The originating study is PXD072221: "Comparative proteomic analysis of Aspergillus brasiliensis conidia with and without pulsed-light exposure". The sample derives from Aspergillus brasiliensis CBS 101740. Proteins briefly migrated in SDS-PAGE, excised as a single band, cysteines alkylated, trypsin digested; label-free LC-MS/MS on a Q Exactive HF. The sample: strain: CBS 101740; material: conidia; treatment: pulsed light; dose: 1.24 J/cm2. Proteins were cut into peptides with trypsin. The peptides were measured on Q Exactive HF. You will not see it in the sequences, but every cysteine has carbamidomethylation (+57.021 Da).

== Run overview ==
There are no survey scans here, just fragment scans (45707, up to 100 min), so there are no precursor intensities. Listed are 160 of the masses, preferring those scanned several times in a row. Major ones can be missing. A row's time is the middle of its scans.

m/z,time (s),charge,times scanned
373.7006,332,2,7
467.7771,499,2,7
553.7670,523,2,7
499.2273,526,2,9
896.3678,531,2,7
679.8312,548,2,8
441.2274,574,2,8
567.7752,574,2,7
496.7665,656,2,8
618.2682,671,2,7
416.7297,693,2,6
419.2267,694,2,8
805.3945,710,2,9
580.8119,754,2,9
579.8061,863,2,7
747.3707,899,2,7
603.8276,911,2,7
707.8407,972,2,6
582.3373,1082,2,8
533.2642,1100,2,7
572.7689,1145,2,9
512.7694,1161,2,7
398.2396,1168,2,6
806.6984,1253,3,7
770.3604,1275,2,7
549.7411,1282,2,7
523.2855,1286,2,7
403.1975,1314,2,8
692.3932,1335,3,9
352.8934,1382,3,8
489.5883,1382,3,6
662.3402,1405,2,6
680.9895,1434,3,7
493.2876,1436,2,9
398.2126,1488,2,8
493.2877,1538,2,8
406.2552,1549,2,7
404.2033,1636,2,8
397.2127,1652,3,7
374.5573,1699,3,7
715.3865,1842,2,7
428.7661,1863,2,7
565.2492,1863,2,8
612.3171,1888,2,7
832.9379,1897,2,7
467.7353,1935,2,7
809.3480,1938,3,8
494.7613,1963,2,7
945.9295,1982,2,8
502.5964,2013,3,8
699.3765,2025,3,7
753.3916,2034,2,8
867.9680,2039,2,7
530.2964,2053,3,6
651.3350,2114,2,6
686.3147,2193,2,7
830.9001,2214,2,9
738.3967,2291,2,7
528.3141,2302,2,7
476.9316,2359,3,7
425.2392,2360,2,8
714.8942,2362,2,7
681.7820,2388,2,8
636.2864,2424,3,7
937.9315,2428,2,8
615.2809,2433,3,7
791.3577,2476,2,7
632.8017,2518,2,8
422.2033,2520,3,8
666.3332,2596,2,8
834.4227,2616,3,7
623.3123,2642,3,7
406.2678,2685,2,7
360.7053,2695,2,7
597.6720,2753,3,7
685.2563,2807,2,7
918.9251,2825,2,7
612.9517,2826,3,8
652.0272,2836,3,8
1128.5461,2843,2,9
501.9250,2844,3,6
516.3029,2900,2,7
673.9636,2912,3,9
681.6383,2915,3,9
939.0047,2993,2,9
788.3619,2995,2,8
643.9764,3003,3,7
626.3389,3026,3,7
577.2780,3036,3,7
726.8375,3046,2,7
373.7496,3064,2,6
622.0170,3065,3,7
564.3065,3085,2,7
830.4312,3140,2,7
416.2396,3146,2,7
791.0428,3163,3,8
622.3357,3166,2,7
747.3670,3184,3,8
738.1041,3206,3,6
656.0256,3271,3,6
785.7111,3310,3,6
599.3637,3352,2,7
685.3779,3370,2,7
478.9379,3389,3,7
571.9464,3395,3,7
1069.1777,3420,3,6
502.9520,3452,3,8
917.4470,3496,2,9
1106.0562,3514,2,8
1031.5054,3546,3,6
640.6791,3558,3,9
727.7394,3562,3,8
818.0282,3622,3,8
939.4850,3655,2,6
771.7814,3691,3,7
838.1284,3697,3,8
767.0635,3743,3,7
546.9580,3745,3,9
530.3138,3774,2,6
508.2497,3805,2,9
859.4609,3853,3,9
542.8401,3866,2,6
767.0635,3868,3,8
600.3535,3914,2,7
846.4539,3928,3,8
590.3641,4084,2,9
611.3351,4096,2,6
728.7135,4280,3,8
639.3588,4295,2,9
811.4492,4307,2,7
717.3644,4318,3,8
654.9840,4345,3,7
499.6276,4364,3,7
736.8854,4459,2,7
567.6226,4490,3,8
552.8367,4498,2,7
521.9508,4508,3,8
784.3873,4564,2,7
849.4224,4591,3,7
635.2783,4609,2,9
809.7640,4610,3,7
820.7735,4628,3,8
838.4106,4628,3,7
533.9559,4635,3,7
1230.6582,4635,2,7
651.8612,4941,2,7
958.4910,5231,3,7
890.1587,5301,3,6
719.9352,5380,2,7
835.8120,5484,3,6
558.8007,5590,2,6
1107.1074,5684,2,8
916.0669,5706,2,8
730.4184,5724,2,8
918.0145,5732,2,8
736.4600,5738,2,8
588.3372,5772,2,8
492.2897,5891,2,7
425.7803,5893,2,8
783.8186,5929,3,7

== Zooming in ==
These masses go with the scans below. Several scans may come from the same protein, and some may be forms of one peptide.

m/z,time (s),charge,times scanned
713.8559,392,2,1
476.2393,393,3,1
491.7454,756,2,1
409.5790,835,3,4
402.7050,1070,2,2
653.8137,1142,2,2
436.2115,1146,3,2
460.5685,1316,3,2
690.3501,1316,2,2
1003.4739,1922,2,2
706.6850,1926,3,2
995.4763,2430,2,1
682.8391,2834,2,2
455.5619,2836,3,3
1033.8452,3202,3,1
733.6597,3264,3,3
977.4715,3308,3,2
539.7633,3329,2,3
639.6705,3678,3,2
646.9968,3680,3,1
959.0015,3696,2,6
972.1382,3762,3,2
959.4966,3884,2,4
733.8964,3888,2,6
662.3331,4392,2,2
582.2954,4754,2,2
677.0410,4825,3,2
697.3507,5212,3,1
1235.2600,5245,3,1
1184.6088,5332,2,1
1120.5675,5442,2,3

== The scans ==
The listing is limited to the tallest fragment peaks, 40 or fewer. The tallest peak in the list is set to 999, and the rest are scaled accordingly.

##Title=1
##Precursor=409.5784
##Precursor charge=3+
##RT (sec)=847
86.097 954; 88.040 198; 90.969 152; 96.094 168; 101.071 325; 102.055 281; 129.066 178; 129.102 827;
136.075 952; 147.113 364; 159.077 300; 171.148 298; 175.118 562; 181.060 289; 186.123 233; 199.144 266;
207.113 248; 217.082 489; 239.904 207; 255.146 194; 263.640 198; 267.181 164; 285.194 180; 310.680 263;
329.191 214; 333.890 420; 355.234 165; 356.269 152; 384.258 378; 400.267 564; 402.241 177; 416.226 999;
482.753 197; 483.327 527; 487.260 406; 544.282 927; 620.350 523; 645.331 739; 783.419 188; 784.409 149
Peak annotations:
175.118 y1
329.191 y3
416.226 y4
487.260 y5
544.282 y6
645.331 y7
186.123 b2
285.194 b3
384.258 b4
483.327 b5
255.146 y2-NH3
263.640 y6-H2O^2
267.181 b3-H2O
Top candidate: GKVVVVTGASGPR
Posterior probability: 0.99
Source protein: L-xylulose reductase (ASPBRDRAFT_46084, A0A1L9UB81)

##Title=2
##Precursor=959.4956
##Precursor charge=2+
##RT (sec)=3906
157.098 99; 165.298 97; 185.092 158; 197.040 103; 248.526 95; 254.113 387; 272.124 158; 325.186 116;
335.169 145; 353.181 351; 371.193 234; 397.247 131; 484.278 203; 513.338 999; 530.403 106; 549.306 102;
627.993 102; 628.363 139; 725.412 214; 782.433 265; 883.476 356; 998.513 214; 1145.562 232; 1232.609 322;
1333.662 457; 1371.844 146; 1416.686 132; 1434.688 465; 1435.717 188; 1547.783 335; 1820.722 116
Peak annotations:
513.338 y5
628.363 y6
725.412 y7
782.433 y8
883.476 y9
998.513 y10
1145.562 y11
1232.609 y12
1333.662 y13
1434.688 y14
1547.783 y15
185.092 b2
272.124 b3
371.193 b4
484.278 b5
1416.686 y14-H2O
254.113 b3-H2O
353.181 b4-H2O
157.098 a2
Top candidate: SPSVLTTSFDTGPN[+0.9840]GPIVK
Posterior probability: 0.99
Source protein: Isochorismatase-like domain-containing protein (ASPBRDRAFT_66469, A0A1L9UFA3)

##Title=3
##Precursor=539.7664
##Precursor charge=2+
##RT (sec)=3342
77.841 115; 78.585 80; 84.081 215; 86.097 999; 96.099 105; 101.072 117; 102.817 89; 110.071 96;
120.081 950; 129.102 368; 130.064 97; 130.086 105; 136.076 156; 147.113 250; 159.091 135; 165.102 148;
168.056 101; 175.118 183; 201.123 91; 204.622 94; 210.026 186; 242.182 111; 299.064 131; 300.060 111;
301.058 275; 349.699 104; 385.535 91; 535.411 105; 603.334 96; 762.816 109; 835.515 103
Peak annotations: none made
Top candidate: not identified

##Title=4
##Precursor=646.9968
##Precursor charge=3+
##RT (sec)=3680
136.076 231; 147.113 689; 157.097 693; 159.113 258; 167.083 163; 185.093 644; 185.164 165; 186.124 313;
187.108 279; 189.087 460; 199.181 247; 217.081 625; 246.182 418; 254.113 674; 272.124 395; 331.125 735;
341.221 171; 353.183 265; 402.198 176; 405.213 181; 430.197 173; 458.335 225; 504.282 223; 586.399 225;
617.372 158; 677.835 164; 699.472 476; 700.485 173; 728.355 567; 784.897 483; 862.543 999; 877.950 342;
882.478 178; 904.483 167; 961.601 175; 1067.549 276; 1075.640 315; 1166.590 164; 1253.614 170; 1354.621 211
Relative to scan 2, the neutral mass is about 20.99 Da heavier. Recurring here: scan 2's b2 and b3. Shifted by that mass: scan 2's y12 to 1253.614.
Peak annotations:
147.113 y1
246.182 y2
1166.590 y11
1253.614 y12
677.835 y13^2
728.355 y14^2
784.897 y15^2
877.950 y17^2
185.093 b2
272.124 b3
167.083 b2-H2O
254.113 b3-H2O
353.183 b4-H2O
157.097 a2
159.113 SV-CO internal
187.108 SV internal
189.087 TS internal
Top candidate: SPSVLTTSFDTGPNGPIVK, carrying a sodium ion in place of a proton (+21.982 Da) at an undetermined site
Posterior probability: 0.90
Source protein: Isochorismatase-like domain-containing protein (ASPBRDRAFT_66469, A0A1L9UFA3)

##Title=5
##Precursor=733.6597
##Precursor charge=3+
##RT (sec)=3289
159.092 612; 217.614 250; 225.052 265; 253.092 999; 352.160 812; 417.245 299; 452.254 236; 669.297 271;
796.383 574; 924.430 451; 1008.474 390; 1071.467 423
Peak annotations:
417.245 y4
796.383 y7
924.430 y8
1071.467 y9
253.092 b2
352.160 b3
669.297 b6
159.092 imm(W)
Top candidate: DHVPGYWCLM[+15.9949]QSYEAAQK
Posterior probability: 0.90
Source protein: Isochorismatase-like domain-containing protein (ASPBRDRAFT_66469, A0A1L9UFA3)

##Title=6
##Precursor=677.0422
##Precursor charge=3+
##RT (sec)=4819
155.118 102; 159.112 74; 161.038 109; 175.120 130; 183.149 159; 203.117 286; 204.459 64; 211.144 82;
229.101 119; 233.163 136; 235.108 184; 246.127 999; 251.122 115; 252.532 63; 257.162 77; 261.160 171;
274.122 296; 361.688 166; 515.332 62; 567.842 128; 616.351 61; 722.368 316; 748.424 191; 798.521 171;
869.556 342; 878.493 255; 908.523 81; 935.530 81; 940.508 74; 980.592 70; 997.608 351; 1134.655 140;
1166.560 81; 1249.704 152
Peak annotations:
175.120 y1
515.332 y4
798.521 y7
869.556 y8
997.608 y9
567.842 y10^2
1249.704 y11
748.424 y13^2
878.493 y15^2
274.122 b2
257.162 y2-NH3
980.592 y9-NH3
616.351 y11-H2O^2
246.127 a2
233.163 IF-CO internal
261.160 IF internal
Top candidate: CIFLFVDHQAGLIQLVR
Posterior probability: 0.99
Source protein: Isochorismatase-like domain-containing protein (ASPBRDRAFT_66469, A0A1L9UFA3)

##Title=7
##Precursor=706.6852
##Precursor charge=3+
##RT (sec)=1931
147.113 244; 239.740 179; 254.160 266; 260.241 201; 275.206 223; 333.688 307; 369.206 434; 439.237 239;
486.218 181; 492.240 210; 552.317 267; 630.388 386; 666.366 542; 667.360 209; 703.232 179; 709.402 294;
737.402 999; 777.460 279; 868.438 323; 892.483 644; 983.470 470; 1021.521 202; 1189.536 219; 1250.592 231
Peak annotations:
147.113 y1
275.206 y2
630.388 y6
777.460 y7
892.483 y8
1021.521 y9
1250.592 y11
254.160 b2
439.237 b4
552.317 b5
666.366 b6
333.688 b6^2
737.402 b7
369.206 b7^2
868.438 b8
983.470 b9
492.240 b9^2
709.402 a7
Top candidate: RPGQINAMDNEDFANAVKK
Posterior probability: 0.99
Source protein: Isochorismatase-like domain-containing protein (ASPBRDRAFT_66469, A0A1L9UFA3)

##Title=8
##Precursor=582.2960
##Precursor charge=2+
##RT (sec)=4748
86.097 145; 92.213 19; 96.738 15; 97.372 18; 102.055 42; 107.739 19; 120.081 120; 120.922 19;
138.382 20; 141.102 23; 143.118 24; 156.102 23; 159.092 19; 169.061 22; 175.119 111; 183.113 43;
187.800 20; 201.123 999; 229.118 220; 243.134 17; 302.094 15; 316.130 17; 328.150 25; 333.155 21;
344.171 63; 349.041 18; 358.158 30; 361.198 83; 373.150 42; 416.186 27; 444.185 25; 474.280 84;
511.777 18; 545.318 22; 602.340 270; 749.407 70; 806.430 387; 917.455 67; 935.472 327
Peak annotations:
175.119 y1
361.198 y2
474.280 y3
545.318 y4
602.340 y5
749.407 y6
806.430 y7
935.472 y8
229.118 b2
358.158 b3
344.171 y2-NH3
917.455 y8-H2O
201.123 a2
243.134 IE internal
333.155 GFGA internal
86.097 imm(L/I)
102.055 imm(E)
120.081 imm(F)
159.092 imm(W)
Top candidate: DIEGFGAIWR
Posterior probability: 0.99
Source protein: Isochorismatase-like domain-containing protein (ASPBRDRAFT_66469, A0A1L9UFA3)

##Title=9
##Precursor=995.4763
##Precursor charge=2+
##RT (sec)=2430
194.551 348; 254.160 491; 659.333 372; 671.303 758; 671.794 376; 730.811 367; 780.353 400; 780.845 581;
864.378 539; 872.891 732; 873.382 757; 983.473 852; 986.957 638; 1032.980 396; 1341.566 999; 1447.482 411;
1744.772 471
Peak annotations:
254.160 b2
983.473 b9
1341.566 b12
671.303 b12^2
780.353 b14^2
1744.772 b16
872.891 b16^2
864.378 b16-NH3^2
986.957 parent-NH3^2
Top candidate: RPGQINAMDNEDFANAVK
Posterior probability: 0.90
Source protein: Isochorismatase-like domain-containing protein (ASPBRDRAFT_66469, A0A1L9UFA3)

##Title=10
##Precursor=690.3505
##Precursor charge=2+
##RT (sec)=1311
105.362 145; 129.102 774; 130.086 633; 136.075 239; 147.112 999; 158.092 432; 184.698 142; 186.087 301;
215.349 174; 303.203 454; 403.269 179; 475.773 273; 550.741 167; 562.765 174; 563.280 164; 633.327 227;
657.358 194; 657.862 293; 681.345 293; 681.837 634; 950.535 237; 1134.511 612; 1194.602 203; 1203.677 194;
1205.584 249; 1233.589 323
Peak annotations:
147.112 y1
303.203 y3
681.345 y6
950.535 y8
475.773 y8^2
1194.602 y10
633.327 y11^2
186.087 b2
1134.511 b10
1233.589 b11
129.102 y1-H2O
130.086 y1-NH3
158.092 a2
1205.584 a11
681.837 parent-NH3^2
136.075 imm(Y)
Top candidate: NAEDLRNTYGVK
Posterior probability: 0.99
Source protein: L-xylulose reductase (ASPBRDRAFT_46084, A0A1L9UB81)

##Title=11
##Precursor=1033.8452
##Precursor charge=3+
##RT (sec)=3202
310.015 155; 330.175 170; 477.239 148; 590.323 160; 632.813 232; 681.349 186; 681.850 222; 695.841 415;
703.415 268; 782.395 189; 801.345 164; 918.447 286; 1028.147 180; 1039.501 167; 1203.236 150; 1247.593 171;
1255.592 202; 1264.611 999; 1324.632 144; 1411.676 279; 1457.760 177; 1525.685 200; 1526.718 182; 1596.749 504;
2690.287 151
Peak annotations:
681.349 y6
782.395 y7
1039.501 y9
1264.611 y11
632.813 y11^2
1411.676 y12
1596.749 y14
1255.592 y23^2
330.175 b4
477.239 b5
590.323 b6
703.415 b7
695.841 b14^2
918.447 b18^2
1247.593 y11-NH3
1028.147 parent-NH3^3
Top candidate: GKGSFIITSSMSGHIANFPQEQTSYNVAK
Posterior probability: 0.90
Source protein: L-xylulose reductase (ASPBRDRAFT_46084, A0A1L9UB81)

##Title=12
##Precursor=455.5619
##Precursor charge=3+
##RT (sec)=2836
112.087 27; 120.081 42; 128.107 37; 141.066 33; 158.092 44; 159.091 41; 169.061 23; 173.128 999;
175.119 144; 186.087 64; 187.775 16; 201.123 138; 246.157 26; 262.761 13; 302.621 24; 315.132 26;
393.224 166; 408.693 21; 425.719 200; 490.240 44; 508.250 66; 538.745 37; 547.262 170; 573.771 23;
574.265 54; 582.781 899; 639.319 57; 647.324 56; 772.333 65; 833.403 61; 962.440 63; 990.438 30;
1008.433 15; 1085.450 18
Peak annotations:
175.119 y1
246.157 y2
393.224 y3
508.250 y4
425.719 y6^2
490.240 y7^2
547.262 y8^2
582.781 y9^2
639.319 y10^2
201.123 b2
158.092 y1-NH3
647.324 y5-NH3
833.403 y6-NH3
962.440 y7-NH3
538.745 y8-NH3^2
573.771 y9-H2O^2
574.265 y9-NH3^2
173.128 a2
186.087 AN internal
315.132 ANE internal
112.087 imm(R-NH3)
120.081 imm(F)
159.091 imm(W)
Top candidate: SLANEWRDFAR
Posterior probability: 0.99
Source protein: L-xylulose reductase (ASPBRDRAFT_46084, A0A1L9UB81)

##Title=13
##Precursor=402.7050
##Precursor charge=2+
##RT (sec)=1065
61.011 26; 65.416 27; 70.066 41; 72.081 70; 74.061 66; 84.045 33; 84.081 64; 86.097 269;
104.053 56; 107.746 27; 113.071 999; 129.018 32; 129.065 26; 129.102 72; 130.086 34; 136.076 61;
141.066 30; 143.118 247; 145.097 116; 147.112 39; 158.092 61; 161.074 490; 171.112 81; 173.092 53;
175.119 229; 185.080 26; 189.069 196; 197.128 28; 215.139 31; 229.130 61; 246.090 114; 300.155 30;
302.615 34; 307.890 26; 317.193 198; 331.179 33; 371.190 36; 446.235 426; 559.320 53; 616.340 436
Peak annotations:
175.119 y1
317.193 y3
446.235 y4
559.320 y5
616.340 y6
189.069 b2
246.090 b3
158.092 y1-NH3
229.130 y2-NH3
161.074 a2
143.118 GI-CO internal
171.112 GI internal
300.155 GIE internal
371.190 GIEA internal
84.045 imm(E-H2O)
86.097 imm(L/I)
104.053 imm(M)
Top candidate: GMGIEAAR
Posterior probability: 0.99
Source protein: L-xylulose reductase (ASPBRDRAFT_46084, A0A1L9UB81)

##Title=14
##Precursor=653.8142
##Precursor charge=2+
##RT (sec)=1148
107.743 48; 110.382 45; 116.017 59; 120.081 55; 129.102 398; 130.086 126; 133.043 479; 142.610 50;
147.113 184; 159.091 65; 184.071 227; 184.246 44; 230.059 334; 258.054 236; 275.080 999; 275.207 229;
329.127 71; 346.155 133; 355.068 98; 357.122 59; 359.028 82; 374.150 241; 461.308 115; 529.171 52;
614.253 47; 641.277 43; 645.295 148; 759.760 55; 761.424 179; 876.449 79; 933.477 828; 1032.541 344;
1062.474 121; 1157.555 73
Peak annotations:
147.113 y1
275.207 y2
461.308 y4
761.424 y6
876.449 y7
933.477 y8
1032.541 y9
275.080 b2
374.150 b3
129.102 y1-H2O
130.086 y1-NH3
258.054 b2-NH3
357.122 b3-NH3
529.171 b5-NH3
133.043 a1
346.155 a3
645.295 parent-NH3^2
159.091 imm(W)
Top candidate: CNVGDWNSVKK
Posterior probability: 0.99
Source protein: L-xylulose reductase (ASPBRDRAFT_46084, A0A1L9UB81)

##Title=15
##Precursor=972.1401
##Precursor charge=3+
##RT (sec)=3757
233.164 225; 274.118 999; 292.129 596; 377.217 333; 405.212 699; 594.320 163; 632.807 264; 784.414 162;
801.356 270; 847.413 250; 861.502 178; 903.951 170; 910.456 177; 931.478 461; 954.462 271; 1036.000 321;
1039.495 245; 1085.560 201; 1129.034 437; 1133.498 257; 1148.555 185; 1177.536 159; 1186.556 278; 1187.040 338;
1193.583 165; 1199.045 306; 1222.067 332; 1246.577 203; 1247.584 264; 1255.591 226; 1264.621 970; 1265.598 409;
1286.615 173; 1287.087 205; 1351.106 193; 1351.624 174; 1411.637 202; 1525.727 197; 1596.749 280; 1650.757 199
Against scan 11, this peptide measures about 185.12 Da lighter. Recurring here: that scan's y9, y11, y11^2, y14 and y23^2. Moved by the same mass: that scan's b5 to 292.129 (b3 here), b6 to 405.212 (b4 here).
Peak annotations:
594.320 y5
910.456 y8
1039.495 y9
1264.621 y11
632.807 y11^2
1525.727 y13
1596.749 y14
1148.555 y21^2
1199.045 y22^2
1255.591 y23^2
292.129 b3
405.212 b4
1650.757 b16
1247.584 y11-NH3
1246.577 y23-H2O^2
274.118 b3-H2O
377.217 a4
Top candidate: GSFIITSSMSGHIANFPQEQTSYNVAK
Posterior probability: 0.90
Source protein: L-xylulose reductase (ASPBRDRAFT_46084, A0A1L9UB81)

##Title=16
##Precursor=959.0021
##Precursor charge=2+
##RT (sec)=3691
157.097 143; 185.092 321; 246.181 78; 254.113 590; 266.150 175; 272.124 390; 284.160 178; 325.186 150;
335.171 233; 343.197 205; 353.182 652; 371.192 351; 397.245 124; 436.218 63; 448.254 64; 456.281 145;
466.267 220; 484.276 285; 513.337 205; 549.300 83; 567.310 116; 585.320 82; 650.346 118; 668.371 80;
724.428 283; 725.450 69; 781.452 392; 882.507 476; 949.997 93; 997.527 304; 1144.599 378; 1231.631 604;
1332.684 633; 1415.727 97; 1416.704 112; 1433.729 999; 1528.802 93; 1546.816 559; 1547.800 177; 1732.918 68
Relative to scan 2, this peptide measures about 0.99 Da lighter. Shared peaks include that scan's b2, b3, b4, b5 and y5. Moved by the same mass: scan 2's y7 to 724.428, y8 to 781.452, y9 to 882.507, y10 to 997.527, y11 to 1144.599.
Peak annotations:
246.181 y2
513.337 y5
724.428 y7
781.452 y8
882.507 y9
997.527 y10
1144.599 y11
1231.631 y12
1332.684 y13
1433.729 y14
1546.816 y15
1732.918 y17
185.092 b2
272.124 b3
371.192 b4
484.276 b5
585.320 b6
1415.727 y14-H2O
1416.704 y14-NH3
1528.802 y15-H2O
254.113 b3-H2O
353.182 b4-H2O
466.267 b5-H2O
567.310 b6-H2O
668.371 b7-H2O
157.097 a2
343.197 a4
456.281 a5
949.997 parent-H2O^2
266.150 PSV-H2O internal
284.160 PSV internal
397.245 PSVL internal
Top candidate: SPSVLTTSFDTGPNGPIVK
Posterior probability: 0.99
Source protein: Isochorismatase-like domain-containing protein (ASPBRDRAFT_66469, A0A1L9UFA3)

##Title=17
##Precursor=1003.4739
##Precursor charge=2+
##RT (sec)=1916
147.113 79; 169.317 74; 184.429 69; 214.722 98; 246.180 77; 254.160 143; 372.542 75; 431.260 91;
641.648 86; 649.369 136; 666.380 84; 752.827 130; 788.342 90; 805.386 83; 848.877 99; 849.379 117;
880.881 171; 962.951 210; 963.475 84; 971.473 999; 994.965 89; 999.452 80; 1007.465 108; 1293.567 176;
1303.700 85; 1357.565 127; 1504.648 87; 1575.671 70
Against scan 9, this peptide measures about 16.00 Da heavier. Shared peaks include scan 9's b2. Moved by the same mass, divided by the ion's charge: scan 9's b9 to 999.452, b12 to 1357.565, b14^2 to 788.342, b16^2 to 880.881.
Peak annotations:
147.113 y1
246.180 y2
431.260 y4
649.369 y6
1007.465 y9
254.160 b2
666.380 b6
999.452 b9
1357.565 b12
1504.648 b13
752.827 b13^2
1575.671 b14
788.342 b14^2
880.881 b16^2
1293.567 b12-CH4SO
971.473 a9
994.965 parent-NH3^2
Top candidate: RPGQINAM[+15.9949]DNEDFANAVK
Posterior probability: 0.90
Source protein: Isochorismatase-like domain-containing protein (ASPBRDRAFT_66469, A0A1L9UFA3)

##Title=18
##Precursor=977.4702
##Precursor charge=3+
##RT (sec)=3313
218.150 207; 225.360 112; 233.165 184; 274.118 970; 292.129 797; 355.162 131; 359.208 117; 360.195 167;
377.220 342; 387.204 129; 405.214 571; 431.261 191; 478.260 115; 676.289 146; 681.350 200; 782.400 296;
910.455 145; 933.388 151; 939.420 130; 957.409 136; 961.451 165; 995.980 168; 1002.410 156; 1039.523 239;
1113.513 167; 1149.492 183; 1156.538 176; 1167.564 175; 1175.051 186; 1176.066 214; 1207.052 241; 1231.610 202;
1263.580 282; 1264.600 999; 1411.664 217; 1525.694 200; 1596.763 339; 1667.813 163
Compared with scan 15, this peptide measures about 15.99 Da heavier. Recurring here: scan 15's b3, b4, y8, y11 and y14. Moved by the same mass, divided by the ion's charge: that scan's y21^2 to 1156.538, y22^2 to 1207.052, y23^2 to 1263.580.
Peak annotations:
218.150 y2
431.261 y4
681.350 y6
782.400 y7
910.455 y8
1039.523 y9
1167.564 y10
1264.600 y11
1411.664 y12
1596.763 y14
995.980 y18^2
1156.538 y21^2
1207.052 y22^2
1263.580 y23^2
292.129 b3
405.214 b4
1175.051 y22-CH4SO^2
274.118 b3-H2O
387.204 b4-H2O
377.220 a4
355.162 PQE internal
Top candidate: GSFIITSSM[+15.9949]SGHIANFPQEQTSYNVAK
Posterior probability: 0.99
Source protein: L-xylulose reductase (ASPBRDRAFT_46084, A0A1L9UB81)

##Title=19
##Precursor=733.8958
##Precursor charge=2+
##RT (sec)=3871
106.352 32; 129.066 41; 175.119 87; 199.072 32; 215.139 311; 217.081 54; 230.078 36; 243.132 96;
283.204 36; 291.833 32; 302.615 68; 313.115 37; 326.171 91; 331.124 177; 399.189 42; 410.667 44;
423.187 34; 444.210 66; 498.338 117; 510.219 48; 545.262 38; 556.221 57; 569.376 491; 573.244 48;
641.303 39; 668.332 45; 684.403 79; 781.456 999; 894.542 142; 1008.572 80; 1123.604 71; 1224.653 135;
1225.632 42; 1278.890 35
Peak annotations:
175.119 y1
498.338 y4
569.376 y5
684.403 y6
781.456 y7
894.542 y8
1008.572 y9
1123.604 y10
1224.653 y11
243.132 b2
573.244 b5
326.171 b3-H2O
556.221 b5-NH3
668.332 b6-H2O
215.139 a2
199.072 TD-H2O internal
217.081 TD internal
230.078 DN internal
313.115 TDN-H2O internal
331.124 TDN internal
444.210 ITDN internal
Top candidate: EITDNLPDAPLIR
Posterior probability: 0.99
Source protein: Isochorismatase-like domain-containing protein (ASPBRDRAFT_66469, A0A1L9UFA3)

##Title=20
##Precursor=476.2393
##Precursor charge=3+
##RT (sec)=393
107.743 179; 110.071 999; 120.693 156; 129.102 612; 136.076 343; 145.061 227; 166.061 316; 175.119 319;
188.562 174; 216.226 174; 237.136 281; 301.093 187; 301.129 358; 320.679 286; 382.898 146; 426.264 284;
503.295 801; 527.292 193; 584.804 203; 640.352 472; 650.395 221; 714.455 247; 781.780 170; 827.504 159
Peak annotations:
175.119 y1
503.295 y4
640.352 y5
320.679 y5^2
527.292 y9^2
584.804 y10^2
145.061 b2
237.136 VH internal
110.071 imm(H)
Top candidate: SGNDKDAVHTNLR
Posterior probability: 0.99
Source protein: Aminopeptidase (ASPBRDRAFT_45582, A0A1L9UCC8)

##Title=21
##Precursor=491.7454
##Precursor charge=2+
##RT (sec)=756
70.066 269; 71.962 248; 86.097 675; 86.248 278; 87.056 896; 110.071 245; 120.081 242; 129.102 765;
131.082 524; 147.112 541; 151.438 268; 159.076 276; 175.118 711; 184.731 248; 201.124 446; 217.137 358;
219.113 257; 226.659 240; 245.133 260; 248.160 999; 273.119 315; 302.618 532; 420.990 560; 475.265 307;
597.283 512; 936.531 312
Peak annotations:
147.112 y1
248.160 y2
597.283 y5
159.076 b2
273.119 b3
129.102 y1-H2O
131.082 a2
86.097 imm(L/I)
87.056 imm(N)
Top candidate: ASNIAYDTK
Posterior probability: 0.99
Source protein: Aminopeptidase (ASPBRDRAFT_45582, A0A1L9UCC8)

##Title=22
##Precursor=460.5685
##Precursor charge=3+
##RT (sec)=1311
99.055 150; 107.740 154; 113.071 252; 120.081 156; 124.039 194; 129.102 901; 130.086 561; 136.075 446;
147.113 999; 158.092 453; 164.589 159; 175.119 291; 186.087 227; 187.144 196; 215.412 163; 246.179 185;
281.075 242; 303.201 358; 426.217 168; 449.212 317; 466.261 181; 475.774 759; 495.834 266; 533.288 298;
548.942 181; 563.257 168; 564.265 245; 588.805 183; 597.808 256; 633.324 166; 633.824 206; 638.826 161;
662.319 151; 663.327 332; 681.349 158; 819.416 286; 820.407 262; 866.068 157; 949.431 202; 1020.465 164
The same neutral mass as scan 10, in a different charge state and at about the same time. Recurring here: that scan's b2, y1, y3, y6, y8^2 and y11^2.
Peak annotations:
147.113 y1
246.179 y2
303.201 y3
466.261 y4
681.349 y6
475.774 y8^2
533.288 y9^2
597.808 y10^2
633.324 y11^2
186.087 b2
129.102 y1-H2O
130.086 y1-NH3
588.805 y10-H2O^2
449.212 b8-NH3^2
158.092 a2
136.075 imm(Y)
633.824 y11^2+i
Top candidate: NAEDLRNTYGVK
Posterior probability: 0.99
Source protein: L-xylulose reductase (ASPBRDRAFT_46084, A0A1L9UB81)

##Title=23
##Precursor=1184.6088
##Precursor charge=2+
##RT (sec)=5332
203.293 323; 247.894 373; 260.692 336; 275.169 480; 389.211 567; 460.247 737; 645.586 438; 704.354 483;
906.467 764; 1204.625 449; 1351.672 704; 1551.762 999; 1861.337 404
Peak annotations:
275.169 y3
389.211 y4
460.247 y5
906.467 y9
1204.625 y12
1551.762 y15
704.354 b6
Top candidate: KFVDDVLAEFGQIDAFIANAGK
Posterior probability: 0.90
Source protein: L-xylulose reductase (ASPBRDRAFT_46084, A0A1L9UB81)

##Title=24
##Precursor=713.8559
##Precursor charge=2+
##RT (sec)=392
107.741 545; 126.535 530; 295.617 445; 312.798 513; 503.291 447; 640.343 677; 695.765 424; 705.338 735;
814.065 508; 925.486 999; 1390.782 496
Peak annotations:
503.291 y4
640.343 y5
925.486 y8
705.338 parent-NH3^2
Top candidate: SGNDKDAVHTNLR
Posterior probability: 0.90
Source protein: Aminopeptidase (ASPBRDRAFT_45582, A0A1L9UCC8)

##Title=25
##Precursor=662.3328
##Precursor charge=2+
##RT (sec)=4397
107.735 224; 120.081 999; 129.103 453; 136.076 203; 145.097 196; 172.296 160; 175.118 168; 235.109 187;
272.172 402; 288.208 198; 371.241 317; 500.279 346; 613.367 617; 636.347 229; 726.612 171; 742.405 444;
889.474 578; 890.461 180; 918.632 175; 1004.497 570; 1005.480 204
Peak annotations:
175.118 y1
272.172 y2
371.241 y3
500.279 y4
613.367 y5
742.405 y6
889.474 y7
1004.497 y8
145.097 a2
120.081 imm(F)
Top candidate: ATFDFEIEVPR
Posterior probability: 0.99
Source protein: Aminopeptidase (ASPBRDRAFT_45582, A0A1L9UCC8)

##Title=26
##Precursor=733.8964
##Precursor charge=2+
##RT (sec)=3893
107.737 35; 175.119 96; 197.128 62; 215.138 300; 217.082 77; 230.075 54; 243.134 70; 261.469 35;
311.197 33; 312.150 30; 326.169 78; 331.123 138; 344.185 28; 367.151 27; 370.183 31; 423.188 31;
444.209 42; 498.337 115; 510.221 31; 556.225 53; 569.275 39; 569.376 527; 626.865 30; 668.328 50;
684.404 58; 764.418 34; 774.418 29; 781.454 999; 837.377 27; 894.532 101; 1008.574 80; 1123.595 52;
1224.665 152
Same precursor as scan 19 and at about the same time. Recurring here: scan 19's y4, y5, y6, y7, y8, y9, y10 and y11.
Peak annotations:
175.119 y1
498.337 y4
569.376 y5
684.404 y6
781.454 y7
894.532 y8
1008.574 y9
1123.595 y10
1224.665 y11
243.134 b2
344.185 b3
764.418 y7-NH3
326.169 b3-H2O
556.225 b5-NH3
668.328 b6-H2O
215.138 a2
217.082 TD internal
230.075 DN internal
331.123 TDN internal
444.209 ITDN internal
Top candidate: EITDNLPDAPLIR
Posterior probability: 0.99
Source protein: Isochorismatase-like domain-containing protein (ASPBRDRAFT_66469, A0A1L9UFA3)

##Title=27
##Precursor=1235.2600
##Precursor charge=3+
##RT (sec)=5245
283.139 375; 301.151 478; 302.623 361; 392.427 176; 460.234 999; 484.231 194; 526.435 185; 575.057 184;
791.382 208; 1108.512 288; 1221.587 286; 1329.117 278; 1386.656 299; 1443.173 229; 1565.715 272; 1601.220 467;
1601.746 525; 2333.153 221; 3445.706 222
Peak annotations:
460.234 y4
791.382 y7
1108.512 y9
1221.587 y10
1565.715 y13
1329.117 y23^2
1386.656 y24^2
1443.173 y25^2
1601.746 y28^2
301.151 b3
283.139 b3-H2O
484.231 b5-NH3
Top candidate: VNSISPGYIDTGLSDFVDQ[+0.9840]KTQDLWMSMIPMGR picked at isotope +1
Posterior probability: 0.85
Alternatives: VNSISPGYIDTGLSDFVDQKTQ[+0.9840]DLWMSMIPMGR picked at isotope +1 0.05
Source protein: L-xylulose reductase (ASPBRDRAFT_46084, A0A1L9UB81)

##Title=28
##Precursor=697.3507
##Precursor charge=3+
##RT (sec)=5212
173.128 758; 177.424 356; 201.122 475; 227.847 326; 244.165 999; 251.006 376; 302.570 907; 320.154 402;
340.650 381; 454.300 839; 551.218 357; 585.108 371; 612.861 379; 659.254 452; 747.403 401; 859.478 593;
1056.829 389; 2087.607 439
Peak annotations:
244.165 y2
454.300 y4
859.478 y7
201.122 b2
173.128 a2
Top candidate: TVDYFSEIFEIEYPLPK
Posterior probability: 0.90
Source protein: Aminopeptidase (ASPBRDRAFT_45582, A0A1L9UCC8)

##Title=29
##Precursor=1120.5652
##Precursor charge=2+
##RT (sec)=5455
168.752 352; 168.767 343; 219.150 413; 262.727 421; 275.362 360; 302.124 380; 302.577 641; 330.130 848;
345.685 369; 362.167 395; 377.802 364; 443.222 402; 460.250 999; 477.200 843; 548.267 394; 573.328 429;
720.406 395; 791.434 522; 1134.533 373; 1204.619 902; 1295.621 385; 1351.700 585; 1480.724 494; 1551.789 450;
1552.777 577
Compared with scan 23, the neutral mass is about 128.09 Da lighter. Recurring here: scan 23's y5, y12 and y15.
Peak annotations:
460.250 y5
573.328 y6
720.406 y7
791.434 y8
1204.619 y12
1351.700 y13
1480.724 y14
1551.789 y15
362.167 b3
477.200 b4
443.222 y5-NH3
219.150 a2
330.130 VDD internal
Top candidate: FVDDVLAEFGQIDAFIANAGK
Posterior probability: 0.99
Source protein: L-xylulose reductase (ASPBRDRAFT_46084, A0A1L9UB81)

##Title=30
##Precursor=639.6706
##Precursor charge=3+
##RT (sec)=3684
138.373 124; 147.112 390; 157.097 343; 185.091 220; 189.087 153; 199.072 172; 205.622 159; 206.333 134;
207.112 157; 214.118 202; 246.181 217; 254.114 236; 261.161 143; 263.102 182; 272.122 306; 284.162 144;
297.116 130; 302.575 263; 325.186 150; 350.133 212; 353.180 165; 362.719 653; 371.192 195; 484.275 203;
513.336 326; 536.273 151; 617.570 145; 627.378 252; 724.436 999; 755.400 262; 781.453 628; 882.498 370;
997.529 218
Same neutral mass as scan 16, at another charge and at about the same time. The peaks in common include that scan's b4, b5, y2, y5, y7, y8, y9 and y10.
Peak annotations:
147.112 y1
246.181 y2
513.336 y5
627.378 y6
724.436 y7
362.719 y7^2
781.453 y8
882.498 y9
997.529 y10
185.091 b2
272.122 b3
371.192 b4
484.275 b5
254.114 b3-H2O
353.180 b4-H2O
755.400 b8-H2O
157.097 a2
189.087 TS internal
263.102 FD internal
284.162 PSV internal
350.133 SFD internal
Top candidate: SPSVLTTSFDTGPNGPIVK
Posterior probability: 0.99
Source protein: Isochorismatase-like domain-containing protein (ASPBRDRAFT_66469, A0A1L9UFA3)

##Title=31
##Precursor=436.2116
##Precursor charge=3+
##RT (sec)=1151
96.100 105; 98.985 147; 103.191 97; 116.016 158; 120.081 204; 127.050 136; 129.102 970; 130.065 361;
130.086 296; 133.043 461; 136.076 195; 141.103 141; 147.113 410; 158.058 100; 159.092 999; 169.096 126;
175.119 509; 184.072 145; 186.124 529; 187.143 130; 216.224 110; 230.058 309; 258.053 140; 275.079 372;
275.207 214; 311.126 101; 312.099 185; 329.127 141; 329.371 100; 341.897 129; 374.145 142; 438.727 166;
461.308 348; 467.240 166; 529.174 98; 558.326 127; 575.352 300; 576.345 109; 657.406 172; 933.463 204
Same neutral mass as scan 14, in a different charge state and at about the same time. Shared peaks include that scan's b2, b3, y1, y2, y4 and y8.
Peak annotations:
147.113 y1
275.207 y2
461.308 y4
575.352 y5
438.727 y7^2
933.463 y8
467.240 y8^2
275.079 b2
374.145 b3
129.102 y1-H2O
130.086 y1-NH3
558.326 y5-NH3
258.053 b2-NH3
529.174 b5-NH3
133.043 a1
159.092 imm(W)
Top candidate: CNVGDWNSVKK
Posterior probability: 0.99
Source protein: L-xylulose reductase (ASPBRDRAFT_46084, A0A1L9UB81)

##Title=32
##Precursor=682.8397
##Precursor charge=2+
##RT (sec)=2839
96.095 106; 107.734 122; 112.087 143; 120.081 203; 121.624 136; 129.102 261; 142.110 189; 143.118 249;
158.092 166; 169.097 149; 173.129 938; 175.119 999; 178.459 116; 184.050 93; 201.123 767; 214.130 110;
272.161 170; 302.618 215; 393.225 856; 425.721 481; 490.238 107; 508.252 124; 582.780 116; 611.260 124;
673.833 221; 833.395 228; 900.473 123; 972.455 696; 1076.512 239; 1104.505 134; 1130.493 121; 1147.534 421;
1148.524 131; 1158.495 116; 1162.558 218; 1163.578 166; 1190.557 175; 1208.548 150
The same neutral mass as scan 12, at another charge and at about the same time. Recurring here: that scan's b2, y1, y3, y4, y6^2, y7^2 and y9^2.
Peak annotations:
175.119 y1
393.225 y3
508.252 y4
425.721 y6^2
490.238 y7^2
582.780 y9^2
201.123 b2
272.161 b3
972.455 b8
1190.557 b10
158.092 y1-NH3
833.395 y6-NH3
1147.534 y9-NH3
173.129 a2
1162.558 a10
673.833 parent-H2O^2
112.087 imm(R-NH3)
120.081 imm(F)
Top candidate: SLANEWRDFAR
Posterior probability: 0.99
Source protein: L-xylulose reductase (ASPBRDRAFT_46084, A0A1L9UB81)

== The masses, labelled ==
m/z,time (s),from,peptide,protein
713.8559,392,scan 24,SGNDKDAVHTNLR,Aminopeptidase (A0A1L9UCC8)
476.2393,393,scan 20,SGNDKDAVHTNLR,Aminopeptidase (A0A1L9UCC8)
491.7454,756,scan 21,ASNIAYDTK,Aminopeptidase (A0A1L9UCC8)
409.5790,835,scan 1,GKVVVVTGASGPR,L-xylulose reductase (A0A1L9UB81)
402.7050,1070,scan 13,GMGIEAAR,L-xylulose reductase (A0A1L9UB81)
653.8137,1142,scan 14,CNVGDWNSVKK,L-xylulose reductase (A0A1L9UB81)
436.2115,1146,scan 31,CNVGDWNSVKK,L-xylulose reductase (A0A1L9UB81)
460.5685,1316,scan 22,NAEDLRNTYGVK,L-xylulose reductase (A0A1L9UB81)
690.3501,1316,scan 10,NAEDLRNTYGVK,L-xylulose reductase (A0A1L9UB81)
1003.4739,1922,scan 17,RPGQINAM[+15.9949]DNEDFANAVK,Isochorismatase-like domain-containing protein (A0A1L9UFA3)
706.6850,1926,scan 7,RPGQINAMDNEDFANAVKK,Isochorismatase-like domain-containing protein (A0A1L9UFA3)
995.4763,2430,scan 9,RPGQINAMDNEDFANAVK,Isochorismatase-like domain-containing protein (A0A1L9UFA3)
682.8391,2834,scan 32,SLANEWRDFAR,L-xylulose reductase (A0A1L9UB81)
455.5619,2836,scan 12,SLANEWRDFAR,L-xylulose reductase (A0A1L9UB81)
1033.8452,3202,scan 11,GKGSFIITSSMSGHIANFPQEQTSYNVAK,L-xylulose reductase (A0A1L9UB81)
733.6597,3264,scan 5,DHVPGYWCLM[+15.9949]QSYEAAQK,Isochorismatase-like domain-containing protein (A0A1L9UFA3)
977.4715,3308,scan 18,GSFIITSSM[+15.9949]SGHIANFPQEQTSYNVAK,L-xylulose reductase (A0A1L9UB81)
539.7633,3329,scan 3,not assigned,-
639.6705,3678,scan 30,SPSVLTTSFDTGPNGPIVK,Isochorismatase-like domain-containing protein (A0A1L9UFA3)
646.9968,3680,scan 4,"SPSVLTTSFDTGPNGPIVK, carrying a sodium ion in place of a proton (+21.982 Da) at an undetermined site",Isochorismatase-like domain-containing protein (A0A1L9UFA3)
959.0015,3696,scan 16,SPSVLTTSFDTGPNGPIVK,Isochorismatase-like domain-containing protein (A0A1L9UFA3)
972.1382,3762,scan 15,GSFIITSSMSGHIANFPQEQTSYNVAK,L-xylulose reductase (A0A1L9UB81)
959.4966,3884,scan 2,SPSVLTTSFDTGPN[+0.9840]GPIVK,Isochorismatase-like domain-containing protein (A0A1L9UFA3)
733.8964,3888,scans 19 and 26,EITDNLPDAPLIR,Isochorismatase-like domain-containing protein (A0A1L9UFA3)
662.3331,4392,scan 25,ATFDFEIEVPR,Aminopeptidase (A0A1L9UCC8)
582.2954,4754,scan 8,DIEGFGAIWR,Isochorismatase-like domain-containing protein (A0A1L9UFA3)
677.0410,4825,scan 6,CIFLFVDHQAGLIQLVR,Isochorismatase-like domain-containing protein (A0A1L9UFA3)
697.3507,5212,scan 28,TVDYFSEIFEIEYPLPK,Aminopeptidase (A0A1L9UCC8)
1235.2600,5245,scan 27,VNSISPGYIDTGLSDFVDQ[+0.9840]KTQDLWMSMIPMGR picked at isotope +1,L-xylulose reductase (A0A1L9UB81)
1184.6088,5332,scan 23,KFVDDVLAEFGQIDAFIANAGK,L-xylulose reductase (A0A1L9UB81)
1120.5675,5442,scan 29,FVDDVLAEFGQIDAFIANAGK,L-xylulose reductase (A0A1L9UB81)

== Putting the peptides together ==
- Scans 1, 10, 11, 12, 13, 14, 15, 18, 22, 23, 27, 29, 31 and 32: 10 peptides of L-xylulose reductase (ASPBRDRAFT_46084, A0A1L9UB81). These scans cover residues 58-78, 101-112, 118-149, 189-217 and 226-269 of its 305 residues.
- Scans 2, 4, 5, 6, 7, 8, 9, 16, 17, 19, 26 and 30: 7 peptides of Isochorismatase-like domain-containing protein (ASPBRDRAFT_66469, A0A1L9UFA3). These scans cover residues 13-29, 52-102 and 179-206 of its 209 residues.
- Scans 20, 21, 24, 25 and 28: 4 peptides of Aminopeptidase (ASPBRDRAFT_45582, A0A1L9UCC8). These scans cover residues 170-178, 260-270, 354-370 and 793-805 of its 976 residues.